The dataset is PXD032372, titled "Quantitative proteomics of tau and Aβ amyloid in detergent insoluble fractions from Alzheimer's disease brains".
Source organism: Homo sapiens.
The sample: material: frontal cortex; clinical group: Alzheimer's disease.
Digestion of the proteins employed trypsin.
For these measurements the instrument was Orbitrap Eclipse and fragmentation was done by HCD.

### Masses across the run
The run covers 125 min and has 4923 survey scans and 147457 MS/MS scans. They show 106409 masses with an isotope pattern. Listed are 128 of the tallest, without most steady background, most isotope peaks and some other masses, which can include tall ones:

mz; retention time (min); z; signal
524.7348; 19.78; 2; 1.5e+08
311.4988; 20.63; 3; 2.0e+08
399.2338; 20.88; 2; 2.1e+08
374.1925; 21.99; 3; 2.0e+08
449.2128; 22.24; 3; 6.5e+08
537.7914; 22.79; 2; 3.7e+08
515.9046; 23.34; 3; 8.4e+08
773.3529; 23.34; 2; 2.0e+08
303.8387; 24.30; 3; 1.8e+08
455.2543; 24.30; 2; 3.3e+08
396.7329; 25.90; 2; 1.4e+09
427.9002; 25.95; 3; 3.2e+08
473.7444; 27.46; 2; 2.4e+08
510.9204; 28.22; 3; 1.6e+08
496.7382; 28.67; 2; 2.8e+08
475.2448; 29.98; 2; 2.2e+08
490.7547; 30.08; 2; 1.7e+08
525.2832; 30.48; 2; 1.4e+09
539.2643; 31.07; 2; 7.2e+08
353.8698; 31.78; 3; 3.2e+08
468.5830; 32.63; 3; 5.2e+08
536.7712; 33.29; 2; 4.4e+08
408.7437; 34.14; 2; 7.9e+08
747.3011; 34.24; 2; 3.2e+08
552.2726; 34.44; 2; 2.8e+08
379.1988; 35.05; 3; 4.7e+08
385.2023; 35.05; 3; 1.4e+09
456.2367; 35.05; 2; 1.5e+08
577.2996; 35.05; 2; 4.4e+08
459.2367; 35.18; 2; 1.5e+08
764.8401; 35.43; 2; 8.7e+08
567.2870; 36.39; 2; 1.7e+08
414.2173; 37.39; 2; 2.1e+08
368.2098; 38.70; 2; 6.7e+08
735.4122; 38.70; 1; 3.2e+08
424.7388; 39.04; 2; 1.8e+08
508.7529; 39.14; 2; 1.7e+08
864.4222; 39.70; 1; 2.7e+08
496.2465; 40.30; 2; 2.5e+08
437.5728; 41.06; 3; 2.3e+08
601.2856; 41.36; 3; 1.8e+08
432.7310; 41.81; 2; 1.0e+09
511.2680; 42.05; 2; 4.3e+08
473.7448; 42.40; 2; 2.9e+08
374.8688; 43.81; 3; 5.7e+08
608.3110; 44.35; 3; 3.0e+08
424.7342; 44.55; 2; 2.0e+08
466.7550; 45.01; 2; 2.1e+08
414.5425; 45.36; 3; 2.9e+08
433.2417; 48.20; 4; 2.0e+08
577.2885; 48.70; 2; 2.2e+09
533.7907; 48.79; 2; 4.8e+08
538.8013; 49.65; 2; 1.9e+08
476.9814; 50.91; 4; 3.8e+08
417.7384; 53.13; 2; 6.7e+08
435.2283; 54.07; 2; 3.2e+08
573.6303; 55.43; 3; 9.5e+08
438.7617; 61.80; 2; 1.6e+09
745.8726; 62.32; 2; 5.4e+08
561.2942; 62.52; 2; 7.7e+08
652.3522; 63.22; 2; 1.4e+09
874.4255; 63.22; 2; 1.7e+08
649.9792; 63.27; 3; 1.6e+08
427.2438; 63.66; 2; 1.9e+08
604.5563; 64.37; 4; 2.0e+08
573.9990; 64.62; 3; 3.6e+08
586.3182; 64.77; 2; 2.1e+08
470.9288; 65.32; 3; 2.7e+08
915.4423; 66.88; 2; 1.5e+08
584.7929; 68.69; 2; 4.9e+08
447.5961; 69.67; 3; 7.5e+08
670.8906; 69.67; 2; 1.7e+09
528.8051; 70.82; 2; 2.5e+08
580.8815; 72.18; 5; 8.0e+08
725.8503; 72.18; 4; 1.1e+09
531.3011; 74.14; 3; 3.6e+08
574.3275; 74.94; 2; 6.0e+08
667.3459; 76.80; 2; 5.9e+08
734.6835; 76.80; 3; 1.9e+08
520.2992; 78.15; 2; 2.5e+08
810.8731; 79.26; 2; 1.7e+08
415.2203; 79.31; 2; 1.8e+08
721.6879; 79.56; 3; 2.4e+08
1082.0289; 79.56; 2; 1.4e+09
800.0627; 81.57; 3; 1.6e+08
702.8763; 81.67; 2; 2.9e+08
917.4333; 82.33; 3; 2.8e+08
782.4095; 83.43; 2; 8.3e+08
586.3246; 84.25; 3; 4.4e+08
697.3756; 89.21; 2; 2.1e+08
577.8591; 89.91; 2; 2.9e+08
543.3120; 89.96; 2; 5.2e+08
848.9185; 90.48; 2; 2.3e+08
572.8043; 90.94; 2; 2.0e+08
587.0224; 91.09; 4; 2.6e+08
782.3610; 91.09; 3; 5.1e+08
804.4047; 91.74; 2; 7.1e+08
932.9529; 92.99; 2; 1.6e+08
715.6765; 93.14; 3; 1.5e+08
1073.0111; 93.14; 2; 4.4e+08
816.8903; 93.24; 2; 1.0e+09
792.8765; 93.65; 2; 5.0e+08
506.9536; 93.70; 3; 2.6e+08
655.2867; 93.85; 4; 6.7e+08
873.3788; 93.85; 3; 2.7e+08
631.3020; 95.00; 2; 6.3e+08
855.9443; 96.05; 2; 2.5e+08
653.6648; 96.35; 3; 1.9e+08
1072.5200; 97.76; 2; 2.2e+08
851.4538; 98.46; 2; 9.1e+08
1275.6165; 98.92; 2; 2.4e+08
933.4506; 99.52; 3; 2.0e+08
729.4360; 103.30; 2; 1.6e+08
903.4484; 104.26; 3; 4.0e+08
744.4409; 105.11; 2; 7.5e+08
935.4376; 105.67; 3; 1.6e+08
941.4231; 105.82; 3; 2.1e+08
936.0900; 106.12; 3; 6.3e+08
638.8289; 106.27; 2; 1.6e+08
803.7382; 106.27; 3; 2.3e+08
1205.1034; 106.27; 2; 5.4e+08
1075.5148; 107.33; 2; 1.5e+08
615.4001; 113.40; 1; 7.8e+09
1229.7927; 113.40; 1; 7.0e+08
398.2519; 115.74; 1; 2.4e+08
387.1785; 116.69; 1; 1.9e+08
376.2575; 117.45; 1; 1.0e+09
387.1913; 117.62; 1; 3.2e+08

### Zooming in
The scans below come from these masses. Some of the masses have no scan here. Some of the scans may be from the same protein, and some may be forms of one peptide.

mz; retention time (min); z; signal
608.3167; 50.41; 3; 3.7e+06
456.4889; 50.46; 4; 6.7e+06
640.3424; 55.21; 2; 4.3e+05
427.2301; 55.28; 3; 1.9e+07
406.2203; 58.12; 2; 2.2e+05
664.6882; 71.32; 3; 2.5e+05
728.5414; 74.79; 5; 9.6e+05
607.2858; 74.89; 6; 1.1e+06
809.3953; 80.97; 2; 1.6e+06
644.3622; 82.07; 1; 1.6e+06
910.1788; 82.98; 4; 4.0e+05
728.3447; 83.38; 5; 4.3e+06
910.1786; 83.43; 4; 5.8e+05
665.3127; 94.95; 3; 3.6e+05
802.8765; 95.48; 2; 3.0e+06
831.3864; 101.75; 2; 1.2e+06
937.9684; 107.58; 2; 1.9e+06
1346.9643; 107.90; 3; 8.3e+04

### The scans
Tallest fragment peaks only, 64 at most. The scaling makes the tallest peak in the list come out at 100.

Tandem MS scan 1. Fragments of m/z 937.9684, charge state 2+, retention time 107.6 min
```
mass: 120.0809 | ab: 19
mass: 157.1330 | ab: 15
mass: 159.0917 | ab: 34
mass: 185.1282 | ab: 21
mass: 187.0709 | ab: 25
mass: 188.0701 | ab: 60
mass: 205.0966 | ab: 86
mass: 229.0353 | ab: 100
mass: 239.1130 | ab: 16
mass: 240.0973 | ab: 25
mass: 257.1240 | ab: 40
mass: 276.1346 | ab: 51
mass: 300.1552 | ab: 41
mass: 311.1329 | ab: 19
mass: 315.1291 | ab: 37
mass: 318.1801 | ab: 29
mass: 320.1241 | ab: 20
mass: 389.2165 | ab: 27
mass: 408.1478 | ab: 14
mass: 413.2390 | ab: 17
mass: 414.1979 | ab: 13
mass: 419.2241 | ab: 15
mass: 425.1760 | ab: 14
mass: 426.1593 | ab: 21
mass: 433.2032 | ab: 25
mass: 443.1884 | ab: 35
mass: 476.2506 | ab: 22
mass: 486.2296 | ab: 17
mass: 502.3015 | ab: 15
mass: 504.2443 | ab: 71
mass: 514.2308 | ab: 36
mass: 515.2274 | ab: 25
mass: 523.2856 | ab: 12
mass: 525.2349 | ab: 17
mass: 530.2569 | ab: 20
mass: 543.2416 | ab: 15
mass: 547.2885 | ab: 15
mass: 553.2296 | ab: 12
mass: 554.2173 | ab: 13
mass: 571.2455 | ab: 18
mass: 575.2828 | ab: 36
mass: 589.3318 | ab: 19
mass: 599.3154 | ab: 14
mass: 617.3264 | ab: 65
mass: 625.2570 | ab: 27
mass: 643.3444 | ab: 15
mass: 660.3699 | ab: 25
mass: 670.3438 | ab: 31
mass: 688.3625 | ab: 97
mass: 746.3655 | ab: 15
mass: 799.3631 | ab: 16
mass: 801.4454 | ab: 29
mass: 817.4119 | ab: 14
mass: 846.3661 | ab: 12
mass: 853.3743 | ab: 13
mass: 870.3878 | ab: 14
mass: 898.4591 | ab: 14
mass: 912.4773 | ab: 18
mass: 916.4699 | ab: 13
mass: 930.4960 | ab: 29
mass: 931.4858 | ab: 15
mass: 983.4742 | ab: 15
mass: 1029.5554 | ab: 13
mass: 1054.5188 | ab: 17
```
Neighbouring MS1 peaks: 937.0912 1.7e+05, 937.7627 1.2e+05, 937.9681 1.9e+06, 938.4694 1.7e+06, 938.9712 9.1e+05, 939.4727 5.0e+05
Suggested sequence: LADFGLAIEVQGEQQAW
P(correct): 99%
Ions assigned: 120.08 imm. F, 157.13 a2, 159.09 imm. W, 185.13 b2, 187.07 int(AD), 205.10 y1, 257.12 int(QQ), 276.13 y2, 300.16 b3, 315.13 int(QGE), 318.18 int(FGL), 320.12 int(DFG), 389.22 int(FGLA), 413.24 int(AIEV), 414.20 int(EVQG), 443.19 int(QGEQ), 476.25 a5, 486.23 b5-H2O, 504.24 b5, 515.23 y4-NH3, 589.33 a6, 599.32 b6-H2O, 617.33 b6, 660.37 a7, 670.34 b7-H2O, 688.36 b7, 801.45 b8, 846.37 y7, 912.48 b9-H2O, 930.50 b9, 1029.56 b10

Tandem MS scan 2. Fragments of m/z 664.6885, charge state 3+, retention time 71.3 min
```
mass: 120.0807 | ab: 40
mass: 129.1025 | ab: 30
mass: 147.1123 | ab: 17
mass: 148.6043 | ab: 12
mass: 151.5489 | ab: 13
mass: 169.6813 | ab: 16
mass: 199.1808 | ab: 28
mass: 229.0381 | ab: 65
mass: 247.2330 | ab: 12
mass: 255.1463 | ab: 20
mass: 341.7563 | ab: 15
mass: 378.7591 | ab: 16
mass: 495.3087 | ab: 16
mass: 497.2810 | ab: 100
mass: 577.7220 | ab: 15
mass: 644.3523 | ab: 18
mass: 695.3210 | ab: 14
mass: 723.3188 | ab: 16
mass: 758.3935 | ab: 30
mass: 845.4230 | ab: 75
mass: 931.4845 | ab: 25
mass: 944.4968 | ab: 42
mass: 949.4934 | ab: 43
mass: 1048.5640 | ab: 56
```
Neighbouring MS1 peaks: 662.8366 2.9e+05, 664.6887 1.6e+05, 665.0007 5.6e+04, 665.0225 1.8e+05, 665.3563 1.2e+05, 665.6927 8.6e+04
Suggested sequence: LLC[Carbamidomethyl]GPHASIVVSNFPQPR
P(correct): 90%
Ions assigned: 120.08 imm. F, 199.18 a2, 255.15 y2-NH3, 497.28 y4, 644.35 y5, 758.39 y6, 845.42 y7, 931.48 b9-H2O, 944.50 y8, 949.49 b9, 1048.56 b10

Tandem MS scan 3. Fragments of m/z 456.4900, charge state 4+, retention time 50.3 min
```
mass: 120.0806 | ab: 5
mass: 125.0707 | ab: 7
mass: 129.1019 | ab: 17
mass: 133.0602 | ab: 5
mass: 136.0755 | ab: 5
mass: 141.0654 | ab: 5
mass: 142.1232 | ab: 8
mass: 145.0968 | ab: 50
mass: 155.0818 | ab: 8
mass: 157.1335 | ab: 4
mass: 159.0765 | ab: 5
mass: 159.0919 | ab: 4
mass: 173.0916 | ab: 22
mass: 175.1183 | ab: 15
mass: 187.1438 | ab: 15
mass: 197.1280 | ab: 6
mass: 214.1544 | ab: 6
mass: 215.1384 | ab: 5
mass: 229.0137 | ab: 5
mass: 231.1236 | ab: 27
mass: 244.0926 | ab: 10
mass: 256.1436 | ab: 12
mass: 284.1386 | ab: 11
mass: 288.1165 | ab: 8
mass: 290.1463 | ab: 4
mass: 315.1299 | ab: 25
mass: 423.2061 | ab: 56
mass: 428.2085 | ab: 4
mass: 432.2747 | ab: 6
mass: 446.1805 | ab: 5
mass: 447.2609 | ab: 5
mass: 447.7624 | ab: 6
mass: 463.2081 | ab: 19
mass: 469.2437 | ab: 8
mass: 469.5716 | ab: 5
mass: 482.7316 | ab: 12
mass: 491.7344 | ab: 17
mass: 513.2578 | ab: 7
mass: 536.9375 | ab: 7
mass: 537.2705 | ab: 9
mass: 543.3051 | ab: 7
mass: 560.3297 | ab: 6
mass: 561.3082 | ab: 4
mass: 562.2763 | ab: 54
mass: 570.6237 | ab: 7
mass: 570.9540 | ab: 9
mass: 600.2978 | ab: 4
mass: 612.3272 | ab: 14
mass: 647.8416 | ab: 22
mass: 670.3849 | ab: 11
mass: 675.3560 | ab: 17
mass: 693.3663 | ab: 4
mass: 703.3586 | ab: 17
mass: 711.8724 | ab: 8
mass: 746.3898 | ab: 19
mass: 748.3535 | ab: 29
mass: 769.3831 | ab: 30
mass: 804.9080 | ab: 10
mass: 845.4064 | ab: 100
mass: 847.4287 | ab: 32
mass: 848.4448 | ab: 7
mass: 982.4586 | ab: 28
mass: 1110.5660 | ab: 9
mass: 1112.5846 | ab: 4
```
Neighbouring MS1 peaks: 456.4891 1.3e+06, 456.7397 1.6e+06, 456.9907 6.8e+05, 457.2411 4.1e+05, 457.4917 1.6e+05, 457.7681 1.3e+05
Suggested sequence: ITADQALKHPWVC[Carbamidomethyl]QR
P(correct): 99%
Ions assigned: 145.10 int(TA-CO), 155.08 int(TA-H2O), 159.09 imm. W, 173.09 int(TA), 175.12 y1, 187.14 a2, 197.13 b2-H2O, 215.14 b2, 244.09 int(DQ), 256.14 int(PW-CO), 284.14 int(PW), 288.12 int(TAD), 315.13 int(ADQ), 423.21 y6 2+, 446.18 y3-NH3, 463.21 y3, 491.73 y7 2+, 513.26 y12 3+, 536.94 y13 3+, 537.27 y13 3+ 13C, 562.28 y4, 570.62 y14 3+, 570.95 y14 3+ 13C, 600.30 b6, 612.33 y9 2+, 647.84 y10 2+, 703.36 y11-NH3 2+, 711.87 y11 2+, 748.35 y5, 769.38 y12 2+, 804.91 y13 2+, 845.41 y6, 982.46 y7, 1110.57 y8

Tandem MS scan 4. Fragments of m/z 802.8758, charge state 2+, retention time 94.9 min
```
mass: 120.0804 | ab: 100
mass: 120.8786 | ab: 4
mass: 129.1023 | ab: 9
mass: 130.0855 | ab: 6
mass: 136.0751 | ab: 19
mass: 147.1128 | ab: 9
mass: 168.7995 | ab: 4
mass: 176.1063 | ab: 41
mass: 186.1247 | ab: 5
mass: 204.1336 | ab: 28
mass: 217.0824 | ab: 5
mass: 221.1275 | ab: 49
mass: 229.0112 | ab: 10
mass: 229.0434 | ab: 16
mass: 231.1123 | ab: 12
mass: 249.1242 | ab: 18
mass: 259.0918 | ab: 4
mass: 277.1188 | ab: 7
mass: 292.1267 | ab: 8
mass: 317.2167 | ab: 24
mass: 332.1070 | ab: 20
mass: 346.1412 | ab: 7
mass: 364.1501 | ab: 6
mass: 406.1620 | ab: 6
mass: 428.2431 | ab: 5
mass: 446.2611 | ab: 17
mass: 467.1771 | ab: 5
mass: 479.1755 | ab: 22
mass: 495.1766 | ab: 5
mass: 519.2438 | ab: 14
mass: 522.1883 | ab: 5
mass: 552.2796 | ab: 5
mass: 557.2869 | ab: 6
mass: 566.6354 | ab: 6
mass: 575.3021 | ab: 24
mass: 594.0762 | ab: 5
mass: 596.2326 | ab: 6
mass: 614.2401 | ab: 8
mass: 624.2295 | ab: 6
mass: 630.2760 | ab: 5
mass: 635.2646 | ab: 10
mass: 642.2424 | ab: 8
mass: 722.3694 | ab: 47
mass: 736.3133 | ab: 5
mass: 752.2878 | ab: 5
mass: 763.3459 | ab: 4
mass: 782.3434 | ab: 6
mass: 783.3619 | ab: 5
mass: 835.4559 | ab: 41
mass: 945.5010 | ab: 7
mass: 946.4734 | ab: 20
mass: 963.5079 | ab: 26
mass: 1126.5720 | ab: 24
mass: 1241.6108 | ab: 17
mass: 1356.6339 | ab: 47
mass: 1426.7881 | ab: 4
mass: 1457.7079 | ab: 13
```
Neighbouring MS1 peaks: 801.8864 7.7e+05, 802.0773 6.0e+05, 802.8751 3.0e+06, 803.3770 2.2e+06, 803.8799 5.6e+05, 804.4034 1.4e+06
Suggested sequence: FTDDYQLFEELGK
P(correct): 99%
Ions assigned: 120.08 imm. F, 129.10 y1-H2O, 130.09 y1-NH3, 136.08 imm. Y, 147.11 y1, 186.12 y2-H2O, 204.13 y2, 217.08 int(TD), 221.13 a2, 231.11 b2-H2O, 249.12 b2, 259.09 int(EE), 277.12 int(FE), 292.13 int(YQ), 317.22 y3, 332.11 int(TDD), 346.14 b3-H2O, 364.15 b3, 406.16 int(FEE), 428.24 y4-H2O, 446.26 y4, 479.18 b4, 519.24 int(LFEE), 552.28 int(YQLF), 557.29 y5-H2O, 575.30 y5, 624.23 b5-H2O, 642.24 b5, 722.37 y6, 752.29 b6-H2O, 835.46 y7, 945.50 y8-H2O, 946.47 y8-NH3, 963.51 y8, 1126.57 y9, 1241.61 y10, 1356.63 y11, 1457.71 y12

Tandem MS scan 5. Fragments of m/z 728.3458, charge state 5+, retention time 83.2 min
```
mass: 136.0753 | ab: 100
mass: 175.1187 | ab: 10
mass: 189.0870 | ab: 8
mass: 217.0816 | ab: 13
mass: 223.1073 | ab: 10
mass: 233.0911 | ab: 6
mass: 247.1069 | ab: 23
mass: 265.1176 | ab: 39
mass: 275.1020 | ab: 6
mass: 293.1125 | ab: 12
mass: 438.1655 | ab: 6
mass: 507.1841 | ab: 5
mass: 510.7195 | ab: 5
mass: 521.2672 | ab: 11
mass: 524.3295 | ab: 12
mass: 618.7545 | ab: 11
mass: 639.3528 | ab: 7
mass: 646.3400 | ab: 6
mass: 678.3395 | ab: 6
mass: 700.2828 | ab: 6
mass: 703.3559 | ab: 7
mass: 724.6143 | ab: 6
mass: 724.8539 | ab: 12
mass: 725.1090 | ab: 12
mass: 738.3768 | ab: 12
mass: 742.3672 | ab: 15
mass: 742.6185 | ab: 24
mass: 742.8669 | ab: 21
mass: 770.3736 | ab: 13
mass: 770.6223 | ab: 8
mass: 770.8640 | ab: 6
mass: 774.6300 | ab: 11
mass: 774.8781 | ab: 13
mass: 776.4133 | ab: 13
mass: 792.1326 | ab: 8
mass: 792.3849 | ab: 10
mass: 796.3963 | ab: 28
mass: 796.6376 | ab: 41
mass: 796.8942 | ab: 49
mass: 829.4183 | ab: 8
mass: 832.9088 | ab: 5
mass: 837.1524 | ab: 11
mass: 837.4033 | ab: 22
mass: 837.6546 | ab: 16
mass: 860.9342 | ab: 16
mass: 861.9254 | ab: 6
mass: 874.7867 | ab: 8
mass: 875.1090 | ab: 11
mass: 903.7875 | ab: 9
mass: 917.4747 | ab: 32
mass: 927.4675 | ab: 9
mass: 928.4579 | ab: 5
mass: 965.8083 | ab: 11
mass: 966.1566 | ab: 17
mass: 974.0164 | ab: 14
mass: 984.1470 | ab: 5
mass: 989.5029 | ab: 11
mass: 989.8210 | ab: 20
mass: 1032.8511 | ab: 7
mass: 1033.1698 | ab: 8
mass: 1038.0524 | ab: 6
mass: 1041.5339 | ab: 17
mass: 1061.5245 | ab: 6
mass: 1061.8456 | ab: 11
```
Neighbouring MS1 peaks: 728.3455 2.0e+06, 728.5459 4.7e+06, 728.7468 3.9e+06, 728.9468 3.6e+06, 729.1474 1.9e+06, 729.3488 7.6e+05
Suggested sequence: EYYSEADASHC[Carbamidomethyl]IHQILESVNHIHQHDIVHR
P(correct): 99%
Ions assigned: 136.08 imm. Y, 175.12 y1, 189.09 int(SE-CO), 217.08 int(SE), 265.12 a2, 275.10 b2-H2O, 293.11 b2, 438.17 b3-H2O, 521.27 y8 2+, 524.33 y4, 639.35 y5, 646.34 y10 2+, 703.36 y11 2+, 776.41 y6, 860.93 y14 2+, 903.79 y22 3+, 917.47 y15 2+, 927.47 y23 3+, 965.81 y24 3+, 974.02 y16 2+, 1038.05 y17 2+, 1041.53 y8

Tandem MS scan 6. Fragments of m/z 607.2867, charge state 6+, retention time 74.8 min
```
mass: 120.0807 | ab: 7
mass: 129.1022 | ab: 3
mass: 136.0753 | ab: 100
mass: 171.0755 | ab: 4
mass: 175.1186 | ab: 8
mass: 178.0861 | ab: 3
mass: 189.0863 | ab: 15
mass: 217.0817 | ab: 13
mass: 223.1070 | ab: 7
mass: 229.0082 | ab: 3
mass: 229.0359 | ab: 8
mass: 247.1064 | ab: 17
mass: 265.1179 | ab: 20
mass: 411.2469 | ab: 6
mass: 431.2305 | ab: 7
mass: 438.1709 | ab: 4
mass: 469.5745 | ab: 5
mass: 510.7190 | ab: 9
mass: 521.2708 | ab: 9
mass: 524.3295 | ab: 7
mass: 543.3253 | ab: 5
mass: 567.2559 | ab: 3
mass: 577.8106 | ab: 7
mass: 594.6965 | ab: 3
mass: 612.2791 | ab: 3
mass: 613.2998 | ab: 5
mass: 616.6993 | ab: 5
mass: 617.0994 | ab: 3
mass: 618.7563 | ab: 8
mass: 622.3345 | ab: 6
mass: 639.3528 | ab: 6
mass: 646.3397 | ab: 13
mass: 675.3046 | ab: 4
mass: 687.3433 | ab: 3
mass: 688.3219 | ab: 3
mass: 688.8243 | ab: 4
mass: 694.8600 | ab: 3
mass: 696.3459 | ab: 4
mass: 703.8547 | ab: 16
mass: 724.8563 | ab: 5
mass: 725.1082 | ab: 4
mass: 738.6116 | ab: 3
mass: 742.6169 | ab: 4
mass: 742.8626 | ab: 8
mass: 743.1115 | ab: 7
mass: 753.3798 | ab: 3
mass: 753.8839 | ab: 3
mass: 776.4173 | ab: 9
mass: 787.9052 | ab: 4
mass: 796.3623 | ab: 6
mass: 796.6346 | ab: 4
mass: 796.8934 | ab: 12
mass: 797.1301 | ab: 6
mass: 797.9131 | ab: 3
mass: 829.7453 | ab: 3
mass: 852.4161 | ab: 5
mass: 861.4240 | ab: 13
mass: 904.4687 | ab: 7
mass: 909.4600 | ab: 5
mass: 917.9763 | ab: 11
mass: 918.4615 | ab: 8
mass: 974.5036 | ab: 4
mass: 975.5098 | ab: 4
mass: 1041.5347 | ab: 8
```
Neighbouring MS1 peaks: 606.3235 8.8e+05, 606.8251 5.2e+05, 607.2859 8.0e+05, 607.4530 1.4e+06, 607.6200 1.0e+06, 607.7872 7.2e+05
Relative to scan 5, this peptide measures about 0.98 Da heavier. The peaks in common include that scan's y1, y4, y5, y6, y8, y8 2+ and y10 2+. Shifted by that mass, divided by the ion's charge: scan 5's y11 2+ to 703.85, y14 2+ to 861.42, y15 2+ to 917.98, y16 2+ to 974.50.
Suggested sequence: EYYSEADASHC[Carbamidomethyl]IHQILESVN[Deamidated]HIHQHDIVHR
P(correct): 98%
Ions assigned: 136.08 imm. Y, 175.12 y1, 189.09 int(SE-CO), 217.08 int(SE), 265.12 a2, 411.25 y3, 431.23 y10 3+, 438.17 b3-H2O, 469.57 y11 3+, 521.27 y8 2+, 524.33 y4, 577.81 y9 2+, 622.33 y5-NH3, 639.35 y5, 646.34 y10 2+, 694.86 y11-H2O 2+, 703.85 y11 2+, 753.38 y12 2+, 753.88 y12 2+ 13C, 776.42 y6, 787.91 y13-H2O 2+, 796.89 y13 2+, 852.42 y14-H2O 2+, 861.42 y14 2+, 904.47 y7, 909.46 y15-NH3 2+, 917.98 y15 2+, 974.50 y16 2+, 1041.53 y8

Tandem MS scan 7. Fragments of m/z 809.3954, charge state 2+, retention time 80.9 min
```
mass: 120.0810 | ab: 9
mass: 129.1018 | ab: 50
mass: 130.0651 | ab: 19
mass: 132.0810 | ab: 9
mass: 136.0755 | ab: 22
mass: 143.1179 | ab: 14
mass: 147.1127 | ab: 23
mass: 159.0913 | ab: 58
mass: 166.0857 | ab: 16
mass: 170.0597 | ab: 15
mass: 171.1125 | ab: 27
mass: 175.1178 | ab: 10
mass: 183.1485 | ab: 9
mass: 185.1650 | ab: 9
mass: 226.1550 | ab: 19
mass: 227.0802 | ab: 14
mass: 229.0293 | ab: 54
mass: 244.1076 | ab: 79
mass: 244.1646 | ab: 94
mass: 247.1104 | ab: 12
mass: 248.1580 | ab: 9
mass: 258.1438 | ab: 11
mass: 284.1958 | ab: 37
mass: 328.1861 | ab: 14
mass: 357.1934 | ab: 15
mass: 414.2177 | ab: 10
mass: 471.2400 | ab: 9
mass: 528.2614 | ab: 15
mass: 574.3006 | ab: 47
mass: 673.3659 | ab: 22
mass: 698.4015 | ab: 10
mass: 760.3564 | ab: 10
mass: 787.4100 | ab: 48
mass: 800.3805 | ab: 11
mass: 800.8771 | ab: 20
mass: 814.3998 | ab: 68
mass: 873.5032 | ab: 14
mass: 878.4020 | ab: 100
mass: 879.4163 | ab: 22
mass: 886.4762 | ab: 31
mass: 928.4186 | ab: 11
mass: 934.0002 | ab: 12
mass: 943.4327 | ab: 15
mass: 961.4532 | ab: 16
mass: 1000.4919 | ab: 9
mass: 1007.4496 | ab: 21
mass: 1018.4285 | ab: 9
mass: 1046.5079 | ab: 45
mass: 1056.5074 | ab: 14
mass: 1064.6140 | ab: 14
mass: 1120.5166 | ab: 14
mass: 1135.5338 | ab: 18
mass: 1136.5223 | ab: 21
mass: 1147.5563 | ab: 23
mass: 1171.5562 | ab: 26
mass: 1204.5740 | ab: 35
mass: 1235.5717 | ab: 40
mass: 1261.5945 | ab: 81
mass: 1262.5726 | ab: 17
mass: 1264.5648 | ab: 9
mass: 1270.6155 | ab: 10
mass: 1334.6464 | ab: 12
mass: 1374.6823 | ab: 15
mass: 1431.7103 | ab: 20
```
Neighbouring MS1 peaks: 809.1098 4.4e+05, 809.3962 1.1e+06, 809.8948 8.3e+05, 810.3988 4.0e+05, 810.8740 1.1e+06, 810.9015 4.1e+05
Suggested sequence: WGLGGTC[Carbamidomethyl]VNVGC[Carbamidomethyl]IPK
P(correct): 99%
Ions assigned: 129.10 y1-H2O, 143.12 int(GL-CO), 147.11 y1, 159.09 imm. W, 171.11 int(GL), 226.16 y2-H2O, 244.11 b2, 244.16 y2, 357.19 b3, 414.22 b4, 471.24 b5, 574.30 y5, 673.37 y6, 787.41 y7, 800.38 p-H2O 2+, 800.88 p-NH3 2+, 886.48 y8, 1046.51 y9, 1147.56 y10, 1204.57 y11, 1261.59 y12, 1374.68 y13, 1431.71 y14

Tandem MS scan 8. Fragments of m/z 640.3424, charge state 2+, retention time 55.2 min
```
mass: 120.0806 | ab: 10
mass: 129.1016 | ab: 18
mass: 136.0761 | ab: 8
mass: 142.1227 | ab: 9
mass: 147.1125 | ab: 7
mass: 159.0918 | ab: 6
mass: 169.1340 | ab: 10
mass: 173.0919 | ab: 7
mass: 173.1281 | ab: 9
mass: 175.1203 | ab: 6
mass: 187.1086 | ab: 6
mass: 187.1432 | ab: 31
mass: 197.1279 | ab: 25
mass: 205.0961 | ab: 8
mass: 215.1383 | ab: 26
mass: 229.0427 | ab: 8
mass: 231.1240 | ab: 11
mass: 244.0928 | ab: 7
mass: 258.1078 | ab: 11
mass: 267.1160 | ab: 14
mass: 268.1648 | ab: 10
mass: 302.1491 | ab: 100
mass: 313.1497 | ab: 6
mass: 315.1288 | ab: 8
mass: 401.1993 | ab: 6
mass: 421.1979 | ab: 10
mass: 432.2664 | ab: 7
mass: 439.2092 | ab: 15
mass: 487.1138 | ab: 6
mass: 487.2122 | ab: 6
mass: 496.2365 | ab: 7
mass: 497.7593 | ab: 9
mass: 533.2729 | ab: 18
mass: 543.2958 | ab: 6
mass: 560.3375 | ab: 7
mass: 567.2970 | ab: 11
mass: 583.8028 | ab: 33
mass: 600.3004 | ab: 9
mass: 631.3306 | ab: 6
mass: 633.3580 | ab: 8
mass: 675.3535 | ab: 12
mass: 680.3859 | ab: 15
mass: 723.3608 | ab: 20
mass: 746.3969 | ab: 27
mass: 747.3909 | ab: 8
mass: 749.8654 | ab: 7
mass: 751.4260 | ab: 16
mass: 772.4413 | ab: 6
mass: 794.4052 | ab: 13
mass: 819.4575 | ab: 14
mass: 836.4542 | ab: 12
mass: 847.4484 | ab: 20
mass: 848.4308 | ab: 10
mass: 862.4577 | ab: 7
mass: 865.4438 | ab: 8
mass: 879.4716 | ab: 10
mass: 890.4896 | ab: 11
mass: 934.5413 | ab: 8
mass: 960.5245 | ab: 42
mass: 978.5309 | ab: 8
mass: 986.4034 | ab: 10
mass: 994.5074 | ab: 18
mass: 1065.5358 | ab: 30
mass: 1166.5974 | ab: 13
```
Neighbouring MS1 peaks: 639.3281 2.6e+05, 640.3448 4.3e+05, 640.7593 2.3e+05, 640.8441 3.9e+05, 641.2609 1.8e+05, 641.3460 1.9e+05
Compared with scan 3, this peptide measures about 543.26 Da lighter. Shared peaks include that scan's b2 and b6. Shifted by that mass, divided by the ion's charge: that scan's y5 to 205.10 (y1 here), y6 to 302.15 (y2 here), y7 to 439.21 (y3 here), y8 to 567.30 (y4 here), y12 2+ to 497.76 (y8 2+ here).
Suggested sequence: ITADQALKHPW
P(correct): 99%
Ions assigned: 159.09 imm. W, 173.09 int(TA), 187.14 a2, 197.13 b2-H2O, 205.10 y1, 215.14 b2, 244.09 int(DQ), 268.16 b3-H2O, 302.15 y2, 315.13 int(ADQ), 401.20 b4, 421.20 y3-H2O, 439.21 y3, 497.76 y8 2+, 533.27 y9 2+, 567.30 y4, 583.80 y10 2+, 600.30 b6, 631.33 p-H2O 2+, 680.39 y5, 751.43 y6, 862.46 y7-NH3, 879.47 y7, 960.52 b9-H2O, 978.53 b9, 994.51 y8, 1065.54 y9, 1166.60 y10

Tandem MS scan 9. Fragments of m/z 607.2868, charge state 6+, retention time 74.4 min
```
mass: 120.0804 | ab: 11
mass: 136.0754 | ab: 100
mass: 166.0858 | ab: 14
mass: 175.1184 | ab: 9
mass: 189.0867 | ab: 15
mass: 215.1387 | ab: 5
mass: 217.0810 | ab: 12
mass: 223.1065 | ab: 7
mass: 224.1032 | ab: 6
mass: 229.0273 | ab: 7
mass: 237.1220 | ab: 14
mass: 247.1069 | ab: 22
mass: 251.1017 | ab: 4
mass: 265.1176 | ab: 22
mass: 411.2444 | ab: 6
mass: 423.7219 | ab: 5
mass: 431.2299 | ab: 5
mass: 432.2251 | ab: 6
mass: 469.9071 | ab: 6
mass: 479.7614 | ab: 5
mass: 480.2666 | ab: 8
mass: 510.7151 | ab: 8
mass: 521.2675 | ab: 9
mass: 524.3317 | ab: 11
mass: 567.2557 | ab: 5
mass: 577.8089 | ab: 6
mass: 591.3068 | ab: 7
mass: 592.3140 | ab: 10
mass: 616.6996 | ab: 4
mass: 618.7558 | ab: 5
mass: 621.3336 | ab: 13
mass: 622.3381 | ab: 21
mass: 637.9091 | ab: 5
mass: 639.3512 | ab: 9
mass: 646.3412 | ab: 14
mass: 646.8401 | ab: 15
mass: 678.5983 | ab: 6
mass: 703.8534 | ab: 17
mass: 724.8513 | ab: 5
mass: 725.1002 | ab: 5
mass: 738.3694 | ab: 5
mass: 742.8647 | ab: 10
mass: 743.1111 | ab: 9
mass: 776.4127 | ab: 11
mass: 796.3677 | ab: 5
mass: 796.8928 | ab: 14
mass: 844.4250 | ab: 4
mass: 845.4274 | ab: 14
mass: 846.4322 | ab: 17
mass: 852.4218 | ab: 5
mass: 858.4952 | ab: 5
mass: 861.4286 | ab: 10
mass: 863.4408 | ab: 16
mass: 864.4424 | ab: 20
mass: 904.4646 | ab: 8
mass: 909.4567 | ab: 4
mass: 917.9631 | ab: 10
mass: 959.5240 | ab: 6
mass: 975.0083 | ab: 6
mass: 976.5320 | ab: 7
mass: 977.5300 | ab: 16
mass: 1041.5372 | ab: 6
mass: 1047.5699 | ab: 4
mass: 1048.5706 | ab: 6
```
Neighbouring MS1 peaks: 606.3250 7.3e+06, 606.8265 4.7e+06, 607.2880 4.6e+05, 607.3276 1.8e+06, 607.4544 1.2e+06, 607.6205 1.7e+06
The same precursor as scan 6 and at about the same time. The peaks in common include scan 6's y8 2+, y9 2+, y10 2+, y10 3+, y11 2+, y13 2+, y14 2+ and y15 2+.
Suggested sequence: EYYSEADASHC[Carbamidomethyl]IHQILESVN[Deamidated]HIHQHDIVHR
P(correct): 90%
Ions assigned: 136.08 imm. Y, 175.12 y1, 189.09 int(SE-CO), 217.08 int(SE), 223.11 int(YS-CO), 251.10 int(YS), 265.12 a2, 411.24 y3, 431.23 y10 3+, 521.27 y8 2+, 524.33 y4, 577.81 y9 2+, 622.34 y5-NH3, 639.35 y5, 646.34 y10 2+, 646.84 y10 2+ 13C, 703.85 y11 2+, 738.37 y18 3+, 776.41 y6, 796.89 y13 2+, 852.42 y14-H2O 2+, 861.43 y14 2+, 904.46 y7, 909.46 y15-NH3 2+, 917.96 y15 2+, 1041.54 y8

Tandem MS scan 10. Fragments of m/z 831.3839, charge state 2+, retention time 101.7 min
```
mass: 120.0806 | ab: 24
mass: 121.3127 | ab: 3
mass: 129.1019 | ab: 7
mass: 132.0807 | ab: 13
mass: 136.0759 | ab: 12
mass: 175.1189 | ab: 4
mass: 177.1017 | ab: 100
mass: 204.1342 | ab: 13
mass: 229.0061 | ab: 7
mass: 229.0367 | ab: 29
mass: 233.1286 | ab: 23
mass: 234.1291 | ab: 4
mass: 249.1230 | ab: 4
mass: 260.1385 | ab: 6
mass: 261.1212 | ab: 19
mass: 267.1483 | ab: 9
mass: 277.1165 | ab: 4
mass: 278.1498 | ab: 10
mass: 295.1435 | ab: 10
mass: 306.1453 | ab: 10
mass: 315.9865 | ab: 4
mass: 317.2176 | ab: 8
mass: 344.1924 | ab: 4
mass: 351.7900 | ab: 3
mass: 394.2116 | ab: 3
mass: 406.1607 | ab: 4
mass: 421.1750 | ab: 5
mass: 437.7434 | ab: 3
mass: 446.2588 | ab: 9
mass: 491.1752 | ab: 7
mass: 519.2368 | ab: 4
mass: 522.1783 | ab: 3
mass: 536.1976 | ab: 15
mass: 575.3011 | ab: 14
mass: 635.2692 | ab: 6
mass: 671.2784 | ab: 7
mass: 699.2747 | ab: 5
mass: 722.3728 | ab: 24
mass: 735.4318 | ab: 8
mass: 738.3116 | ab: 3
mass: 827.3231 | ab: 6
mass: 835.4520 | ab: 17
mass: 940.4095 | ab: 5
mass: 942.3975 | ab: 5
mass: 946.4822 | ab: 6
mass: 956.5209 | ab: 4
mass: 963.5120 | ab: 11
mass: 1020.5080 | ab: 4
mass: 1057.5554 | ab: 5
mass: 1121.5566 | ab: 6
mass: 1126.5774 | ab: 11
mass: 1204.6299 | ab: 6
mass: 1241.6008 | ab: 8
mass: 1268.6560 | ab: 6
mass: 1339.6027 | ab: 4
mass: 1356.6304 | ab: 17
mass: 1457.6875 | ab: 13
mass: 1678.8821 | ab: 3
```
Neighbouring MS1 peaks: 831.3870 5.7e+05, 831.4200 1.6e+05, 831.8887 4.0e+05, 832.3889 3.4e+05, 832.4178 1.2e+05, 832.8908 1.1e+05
Compared with scan 4, this peptide measures about 57.02 Da heavier. Shared peaks include scan 4's y5, y6, y7, y8, y9, y10, y11 and y12. Moved by the same mass: scan 4's b2 to 306.15, b3 to 421.18, b4 to 536.20, b5 to 699.27.
Suggested sequence: [Carbamidomethyl]-FTDDYQLFEELGK
P(correct): 85%
Ions assigned: 120.08 imm. F, 129.10 y1-H2O, 136.08 imm. Y, 177.10 a1, 204.13 y2, 249.12 int(FE-CO), 277.12 int(FE), 278.15 a2, 306.15 b2, 317.22 y3, 406.16 int(FEE), 421.18 b3, 446.26 y4, 536.20 b4, 575.30 y5, 699.27 b5, 722.37 y6, 827.32 b6, 835.45 y7, 940.41 b7, 946.48 y8-NH3, 963.51 y8, 1126.58 y9, 1241.60 y10, 1339.60 y11-NH3, 1356.63 y11, 1457.69 y12

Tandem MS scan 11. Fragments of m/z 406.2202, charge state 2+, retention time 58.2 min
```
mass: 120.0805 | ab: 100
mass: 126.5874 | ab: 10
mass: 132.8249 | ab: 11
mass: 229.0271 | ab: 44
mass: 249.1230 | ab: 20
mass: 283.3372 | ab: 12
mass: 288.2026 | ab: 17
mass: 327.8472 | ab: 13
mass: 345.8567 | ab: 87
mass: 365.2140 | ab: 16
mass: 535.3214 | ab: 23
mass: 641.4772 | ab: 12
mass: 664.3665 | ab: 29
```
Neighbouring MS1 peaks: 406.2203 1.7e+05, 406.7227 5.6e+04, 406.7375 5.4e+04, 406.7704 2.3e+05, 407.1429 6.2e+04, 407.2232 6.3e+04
Suggested sequence: FEGLFAK
P(correct): 98%
Ions assigned: 120.08 imm. F, 249.12 a2, 365.21 y3, 535.32 y5, 664.37 y6

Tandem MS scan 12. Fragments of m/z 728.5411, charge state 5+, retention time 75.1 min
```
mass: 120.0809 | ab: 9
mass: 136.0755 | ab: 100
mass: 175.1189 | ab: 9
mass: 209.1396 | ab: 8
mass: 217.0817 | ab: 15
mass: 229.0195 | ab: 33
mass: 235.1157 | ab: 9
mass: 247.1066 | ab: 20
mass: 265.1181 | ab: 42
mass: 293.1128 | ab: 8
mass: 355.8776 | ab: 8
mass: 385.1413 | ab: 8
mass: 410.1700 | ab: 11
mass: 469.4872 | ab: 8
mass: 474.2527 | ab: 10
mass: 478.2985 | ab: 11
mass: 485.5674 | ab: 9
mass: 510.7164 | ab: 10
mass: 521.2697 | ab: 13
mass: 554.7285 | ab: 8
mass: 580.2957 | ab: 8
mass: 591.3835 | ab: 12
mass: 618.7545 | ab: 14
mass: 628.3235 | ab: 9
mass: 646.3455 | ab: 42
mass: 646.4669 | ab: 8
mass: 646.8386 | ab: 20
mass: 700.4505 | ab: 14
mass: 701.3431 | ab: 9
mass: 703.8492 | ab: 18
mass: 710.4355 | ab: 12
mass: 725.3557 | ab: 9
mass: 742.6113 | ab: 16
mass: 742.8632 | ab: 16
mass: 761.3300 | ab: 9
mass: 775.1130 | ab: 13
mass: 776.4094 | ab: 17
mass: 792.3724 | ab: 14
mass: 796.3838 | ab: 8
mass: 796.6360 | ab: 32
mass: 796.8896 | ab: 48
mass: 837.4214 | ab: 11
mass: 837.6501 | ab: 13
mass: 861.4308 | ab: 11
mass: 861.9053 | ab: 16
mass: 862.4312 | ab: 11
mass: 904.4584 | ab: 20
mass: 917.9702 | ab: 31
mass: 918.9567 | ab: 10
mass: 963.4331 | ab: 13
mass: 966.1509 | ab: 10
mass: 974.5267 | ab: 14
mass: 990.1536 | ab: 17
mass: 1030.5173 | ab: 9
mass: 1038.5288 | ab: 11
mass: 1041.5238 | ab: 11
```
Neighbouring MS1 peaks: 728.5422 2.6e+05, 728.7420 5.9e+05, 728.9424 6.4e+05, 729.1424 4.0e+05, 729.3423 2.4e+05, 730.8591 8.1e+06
The same neutral mass as scan 6, in a different charge state and at about the same time. The peaks in common include scan 6's y6, y7, y8, y8 2+, y10 2+, y11 2+, y14 2+ and y15 2+.
Suggested sequence: EYYSEADASHC[Carbamidomethyl]IHQILESVN[Deamidated]HIHQHDIVHR
P(correct): 85%
Ions assigned: 136.08 imm. Y, 175.12 y1, 265.12 a2, 293.11 b2, 521.27 y8 2+, 646.35 y10 2+, 703.85 y11 2+, 776.41 y6, 861.43 y14 2+, 904.46 y7, 917.97 y15 2+, 966.15 y24 3+, 974.53 y16 2+, 1038.53 y17 2+, 1041.52 y8

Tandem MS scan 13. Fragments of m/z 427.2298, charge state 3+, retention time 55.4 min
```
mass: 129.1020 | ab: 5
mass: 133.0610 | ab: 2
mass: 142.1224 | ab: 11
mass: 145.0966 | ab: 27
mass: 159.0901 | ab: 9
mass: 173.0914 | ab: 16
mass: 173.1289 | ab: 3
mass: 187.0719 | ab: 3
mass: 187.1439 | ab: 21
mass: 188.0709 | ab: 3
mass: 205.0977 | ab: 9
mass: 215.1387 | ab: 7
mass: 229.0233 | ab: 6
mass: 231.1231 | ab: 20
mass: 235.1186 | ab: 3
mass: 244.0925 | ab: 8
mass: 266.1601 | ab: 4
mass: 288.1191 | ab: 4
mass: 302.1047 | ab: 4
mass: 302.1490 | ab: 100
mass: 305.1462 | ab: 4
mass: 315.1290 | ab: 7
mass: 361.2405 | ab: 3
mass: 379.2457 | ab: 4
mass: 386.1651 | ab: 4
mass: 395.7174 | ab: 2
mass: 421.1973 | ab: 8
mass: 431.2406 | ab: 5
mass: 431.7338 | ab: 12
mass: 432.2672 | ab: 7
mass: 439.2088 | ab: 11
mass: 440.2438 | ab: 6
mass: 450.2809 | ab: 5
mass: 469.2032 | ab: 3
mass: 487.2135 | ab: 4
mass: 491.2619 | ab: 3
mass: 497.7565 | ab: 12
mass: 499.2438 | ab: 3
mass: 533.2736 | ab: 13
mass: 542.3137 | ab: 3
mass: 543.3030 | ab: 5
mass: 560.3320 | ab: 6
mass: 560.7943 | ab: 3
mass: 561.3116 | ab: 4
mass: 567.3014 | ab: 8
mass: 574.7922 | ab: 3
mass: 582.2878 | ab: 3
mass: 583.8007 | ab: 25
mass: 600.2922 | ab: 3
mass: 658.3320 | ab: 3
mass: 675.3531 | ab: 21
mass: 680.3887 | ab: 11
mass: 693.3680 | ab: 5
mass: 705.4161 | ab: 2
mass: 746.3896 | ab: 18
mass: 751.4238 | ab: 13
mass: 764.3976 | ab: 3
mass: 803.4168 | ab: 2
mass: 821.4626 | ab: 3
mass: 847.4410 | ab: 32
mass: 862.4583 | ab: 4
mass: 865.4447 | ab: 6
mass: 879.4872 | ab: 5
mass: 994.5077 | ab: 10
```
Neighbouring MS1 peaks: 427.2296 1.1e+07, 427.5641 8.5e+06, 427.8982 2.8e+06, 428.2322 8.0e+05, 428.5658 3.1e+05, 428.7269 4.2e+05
Same neutral mass as scan 8, in a different charge state and at about the same time. Shared peaks include scan 8's y4, y5, y6, y7, y8, y8 2+, y9 2+ and y10 2+.
Suggested sequence: ITADQALKHPW
P(correct): 99%
Ions assigned: 145.10 int(TA-CO), 159.09 imm. W, 173.09 int(TA), 187.07 int(AD), 187.14 a2, 205.10 y1, 215.14 b2, 235.12 int(HP), 244.09 int(DQ), 266.16 int(KH), 288.12 int(TAD), 302.15 y2, 315.13 int(ADQ), 379.25 int(LKH), 386.17 int(ADQA), 421.20 y3-H2O, 431.73 y7-NH3 2+, 439.21 y3, 440.24 y7 2+, 450.28 int(ALKH), 497.76 y8 2+, 533.27 y9 2+, 567.30 y4, 574.79 y10-H2O 2+, 582.29 b6-H2O, 583.80 y10 2+, 600.29 b6, 680.39 y5, 751.42 y6, 862.46 y7-NH3, 879.49 y7, 994.51 y8

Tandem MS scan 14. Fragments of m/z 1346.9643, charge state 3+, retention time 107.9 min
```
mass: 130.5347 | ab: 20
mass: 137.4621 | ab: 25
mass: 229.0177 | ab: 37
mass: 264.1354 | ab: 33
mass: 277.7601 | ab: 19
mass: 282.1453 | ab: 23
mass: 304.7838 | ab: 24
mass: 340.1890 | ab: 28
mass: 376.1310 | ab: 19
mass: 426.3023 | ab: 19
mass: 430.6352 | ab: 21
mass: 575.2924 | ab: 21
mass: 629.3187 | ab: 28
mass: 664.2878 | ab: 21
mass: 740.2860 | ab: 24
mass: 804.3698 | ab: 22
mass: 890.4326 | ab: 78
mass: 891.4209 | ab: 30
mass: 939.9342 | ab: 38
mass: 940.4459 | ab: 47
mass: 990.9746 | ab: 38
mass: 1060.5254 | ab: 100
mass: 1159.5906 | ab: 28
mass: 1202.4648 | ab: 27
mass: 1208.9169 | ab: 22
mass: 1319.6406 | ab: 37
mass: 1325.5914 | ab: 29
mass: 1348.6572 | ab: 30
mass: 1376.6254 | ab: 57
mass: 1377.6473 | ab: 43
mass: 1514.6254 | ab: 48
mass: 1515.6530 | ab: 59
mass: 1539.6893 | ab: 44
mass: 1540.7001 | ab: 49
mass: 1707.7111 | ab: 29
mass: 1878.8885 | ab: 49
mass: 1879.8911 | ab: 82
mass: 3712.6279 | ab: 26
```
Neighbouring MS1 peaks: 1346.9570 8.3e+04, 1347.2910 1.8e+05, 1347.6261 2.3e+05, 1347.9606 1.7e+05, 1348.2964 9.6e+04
Suggested sequence: LFGGSSDLMDYDNVPTTVFTPLEYGC[Carbamidomethyl]VGLSEEEAVAR
P(correct): 90%
Ions assigned: 664.29 b7, 890.43 y8, 891.42 y16 2+, 939.93 y17 2+, 1060.53 y10, 1159.59 y11, 1319.64 y12, 1376.63 y13, 1514.63 b14, 1539.69 y14, 1540.70 y14 13C, 1878.89 y17, 1879.89 y17 13C

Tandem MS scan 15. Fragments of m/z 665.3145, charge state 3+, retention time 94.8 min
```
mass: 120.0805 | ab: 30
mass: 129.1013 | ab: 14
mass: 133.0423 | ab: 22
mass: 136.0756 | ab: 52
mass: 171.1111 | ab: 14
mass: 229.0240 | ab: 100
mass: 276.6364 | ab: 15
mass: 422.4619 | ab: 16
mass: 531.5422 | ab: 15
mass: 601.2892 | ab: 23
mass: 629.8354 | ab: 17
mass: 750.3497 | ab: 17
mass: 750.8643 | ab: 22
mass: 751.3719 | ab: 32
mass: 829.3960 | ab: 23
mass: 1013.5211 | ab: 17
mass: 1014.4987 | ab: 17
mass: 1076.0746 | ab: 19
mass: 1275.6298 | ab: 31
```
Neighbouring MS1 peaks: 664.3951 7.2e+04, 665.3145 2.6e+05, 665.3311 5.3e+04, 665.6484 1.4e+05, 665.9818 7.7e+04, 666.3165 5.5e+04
Suggested sequence: IGYC[Carbamidomethyl]PQFDALLDHMTGR
P(correct): 90%
Ions assigned: 120.08 imm. F, 133.04 imm. C(cam), 136.08 imm. Y, 171.11 b2, 601.29 y5, 750.86 y13 2+, 751.37 y13 2+ 13C, 829.40 y7, 1013.52 y9, 1275.63 y11

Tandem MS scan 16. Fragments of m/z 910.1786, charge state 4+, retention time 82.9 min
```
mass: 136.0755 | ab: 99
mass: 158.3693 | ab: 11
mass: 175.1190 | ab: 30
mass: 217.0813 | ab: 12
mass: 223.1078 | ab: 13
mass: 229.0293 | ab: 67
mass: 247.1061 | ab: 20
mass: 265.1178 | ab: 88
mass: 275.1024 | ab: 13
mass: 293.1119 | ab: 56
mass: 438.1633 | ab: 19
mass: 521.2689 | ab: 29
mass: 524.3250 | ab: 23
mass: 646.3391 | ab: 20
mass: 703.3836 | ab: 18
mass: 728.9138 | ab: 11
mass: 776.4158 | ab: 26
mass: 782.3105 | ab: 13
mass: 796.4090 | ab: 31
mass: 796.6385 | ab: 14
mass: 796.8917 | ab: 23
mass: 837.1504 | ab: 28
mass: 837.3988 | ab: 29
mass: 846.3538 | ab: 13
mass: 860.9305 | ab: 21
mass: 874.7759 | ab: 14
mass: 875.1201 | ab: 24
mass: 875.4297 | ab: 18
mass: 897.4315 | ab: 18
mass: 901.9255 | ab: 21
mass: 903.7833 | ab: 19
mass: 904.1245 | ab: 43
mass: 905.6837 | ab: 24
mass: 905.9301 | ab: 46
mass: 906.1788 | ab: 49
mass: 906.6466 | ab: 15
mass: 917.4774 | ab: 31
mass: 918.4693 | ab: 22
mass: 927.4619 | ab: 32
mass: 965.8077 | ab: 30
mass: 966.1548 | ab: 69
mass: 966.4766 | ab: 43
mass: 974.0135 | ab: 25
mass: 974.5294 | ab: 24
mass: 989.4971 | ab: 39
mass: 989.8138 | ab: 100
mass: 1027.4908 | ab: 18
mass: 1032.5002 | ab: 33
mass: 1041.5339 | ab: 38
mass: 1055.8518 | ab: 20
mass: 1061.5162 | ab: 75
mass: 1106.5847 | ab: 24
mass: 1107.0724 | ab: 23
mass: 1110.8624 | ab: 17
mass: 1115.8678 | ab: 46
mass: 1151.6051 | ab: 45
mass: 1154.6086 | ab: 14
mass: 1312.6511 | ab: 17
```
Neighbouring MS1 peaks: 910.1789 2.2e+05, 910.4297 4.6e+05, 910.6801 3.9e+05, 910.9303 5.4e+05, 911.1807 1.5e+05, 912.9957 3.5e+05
The same neutral mass as scan 5, in a different charge state and at about the same time. The peaks in common include that scan's y8 2+, y10 2+, y14 2+, y15 2+, y16 2+, y22 3+, y23 3+ and y24 3+.
Suggested sequence: EYYSEADASHC[Carbamidomethyl]IHQILESVNHIHQHDIVHR
P(correct): 99%
Ions assigned: 136.08 imm. Y, 175.12 y1, 217.08 int(SE), 265.12 a2, 275.10 b2-H2O, 293.11 b2, 438.16 b3-H2O, 521.27 y8 2+, 524.33 y4, 646.34 y10 2+, 776.42 y6, 782.31 b13 2+, 796.41 y13 2+, 837.15 y28 4+, 837.40 y28 4+ 13C, 846.35 b14 2+, 860.93 y14 2+, 874.78 y21 3+, 903.78 y22 3+, 904.12 y22 3+ 13C, 905.68 p-H2O 4+, 905.93 p-NH3 4+, 906.18 p-NH3 4+ 13C, 917.48 y15 2+, 927.46 y23 3+, 965.81 y24 3+, 974.01 y16 2+, 989.50 y25 3+, 1032.50 y26 3+, 1041.53 y8, 1061.52 y27 3+, 1106.58 y18 2+, 1115.87 y28 3+, 1154.61 y9

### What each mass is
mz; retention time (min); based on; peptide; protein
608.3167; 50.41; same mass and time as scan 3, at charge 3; ITADQALKHPWVC[Carbamidomethyl]QR; CAMK2G
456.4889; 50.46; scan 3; ITADQALKHPWVC[Carbamidomethyl]QR; CAMK2G
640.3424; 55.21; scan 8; ITADQALKHPW; CAMK2G
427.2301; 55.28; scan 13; ITADQALKHPW; CAMK2G
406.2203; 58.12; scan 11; FEGLFAK; ABCA3
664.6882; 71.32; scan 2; LLC[Carbamidomethyl]GPHASIVVSNFPQPR; ABCA3
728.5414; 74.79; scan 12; EYYSEADASHC[Carbamidomethyl]IHQILESVN[Deamidated]HIHQHDIVHR; CAMK2G
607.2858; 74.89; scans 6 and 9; EYYSEADASHC[Carbamidomethyl]IHQILESVN[Deamidated]HIHQHDIVHR; CAMK2G
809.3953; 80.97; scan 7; WGLGGTC[Carbamidomethyl]VNVGC[Carbamidomethyl]IPK; TXNRD2 (or a close relative)
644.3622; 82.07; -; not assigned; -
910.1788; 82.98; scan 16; EYYSEADASHC[Carbamidomethyl]IHQILESVNHIHQHDIVHR; CAMK2G
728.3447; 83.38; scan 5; EYYSEADASHC[Carbamidomethyl]IHQILESVNHIHQHDIVHR; CAMK2G
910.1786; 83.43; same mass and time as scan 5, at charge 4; EYYSEADASHC[Carbamidomethyl]IHQILESVNHIHQHDIVHR; CAMK2G
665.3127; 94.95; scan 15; IGYC[Carbamidomethyl]PQFDALLDHMTGR; ABCA3
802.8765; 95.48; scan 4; FTDDYQLFEELGK; CAMK2G
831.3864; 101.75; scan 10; [Carbamidomethyl]-FTDDYQLFEELGK; CAMK2G
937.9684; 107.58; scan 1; LADFGLAIEVQGEQQAW; CAMK2G
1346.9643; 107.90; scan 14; LFGGSSDLMDYDNVPTTVFTPLEYGC[Carbamidomethyl]VGLSEEEAVAR; TXNRD2

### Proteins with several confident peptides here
- Scans 1, 3, 4, 5, 6, 8, 9, 10, 12, 13 and 16: 5 peptides of Calcium/calmodulin-dependent protein kinase type II subunit gamma (CAMK2G, Q13555). These scans cover residues 10-22, 106-135, 155-171 and 261-275 of its 558 residues.
- Scans 2, 11 and 15: 3 peptides of Phospholipid-transporting ATPase ABCA3 (ABCA3, Q99758). These scans cover residues 806-812, 1064-1081 and 1458-1474 of its 1704 residues.
- Scans 7 and 14: 2 peptides of Thioredoxin reductase 2, mitochondrial (TXNRD2, Q9NNW7). These scans cover residues 80-94 and 382-418 of its 524 residues. 1 of the peptides could also come from a close relative.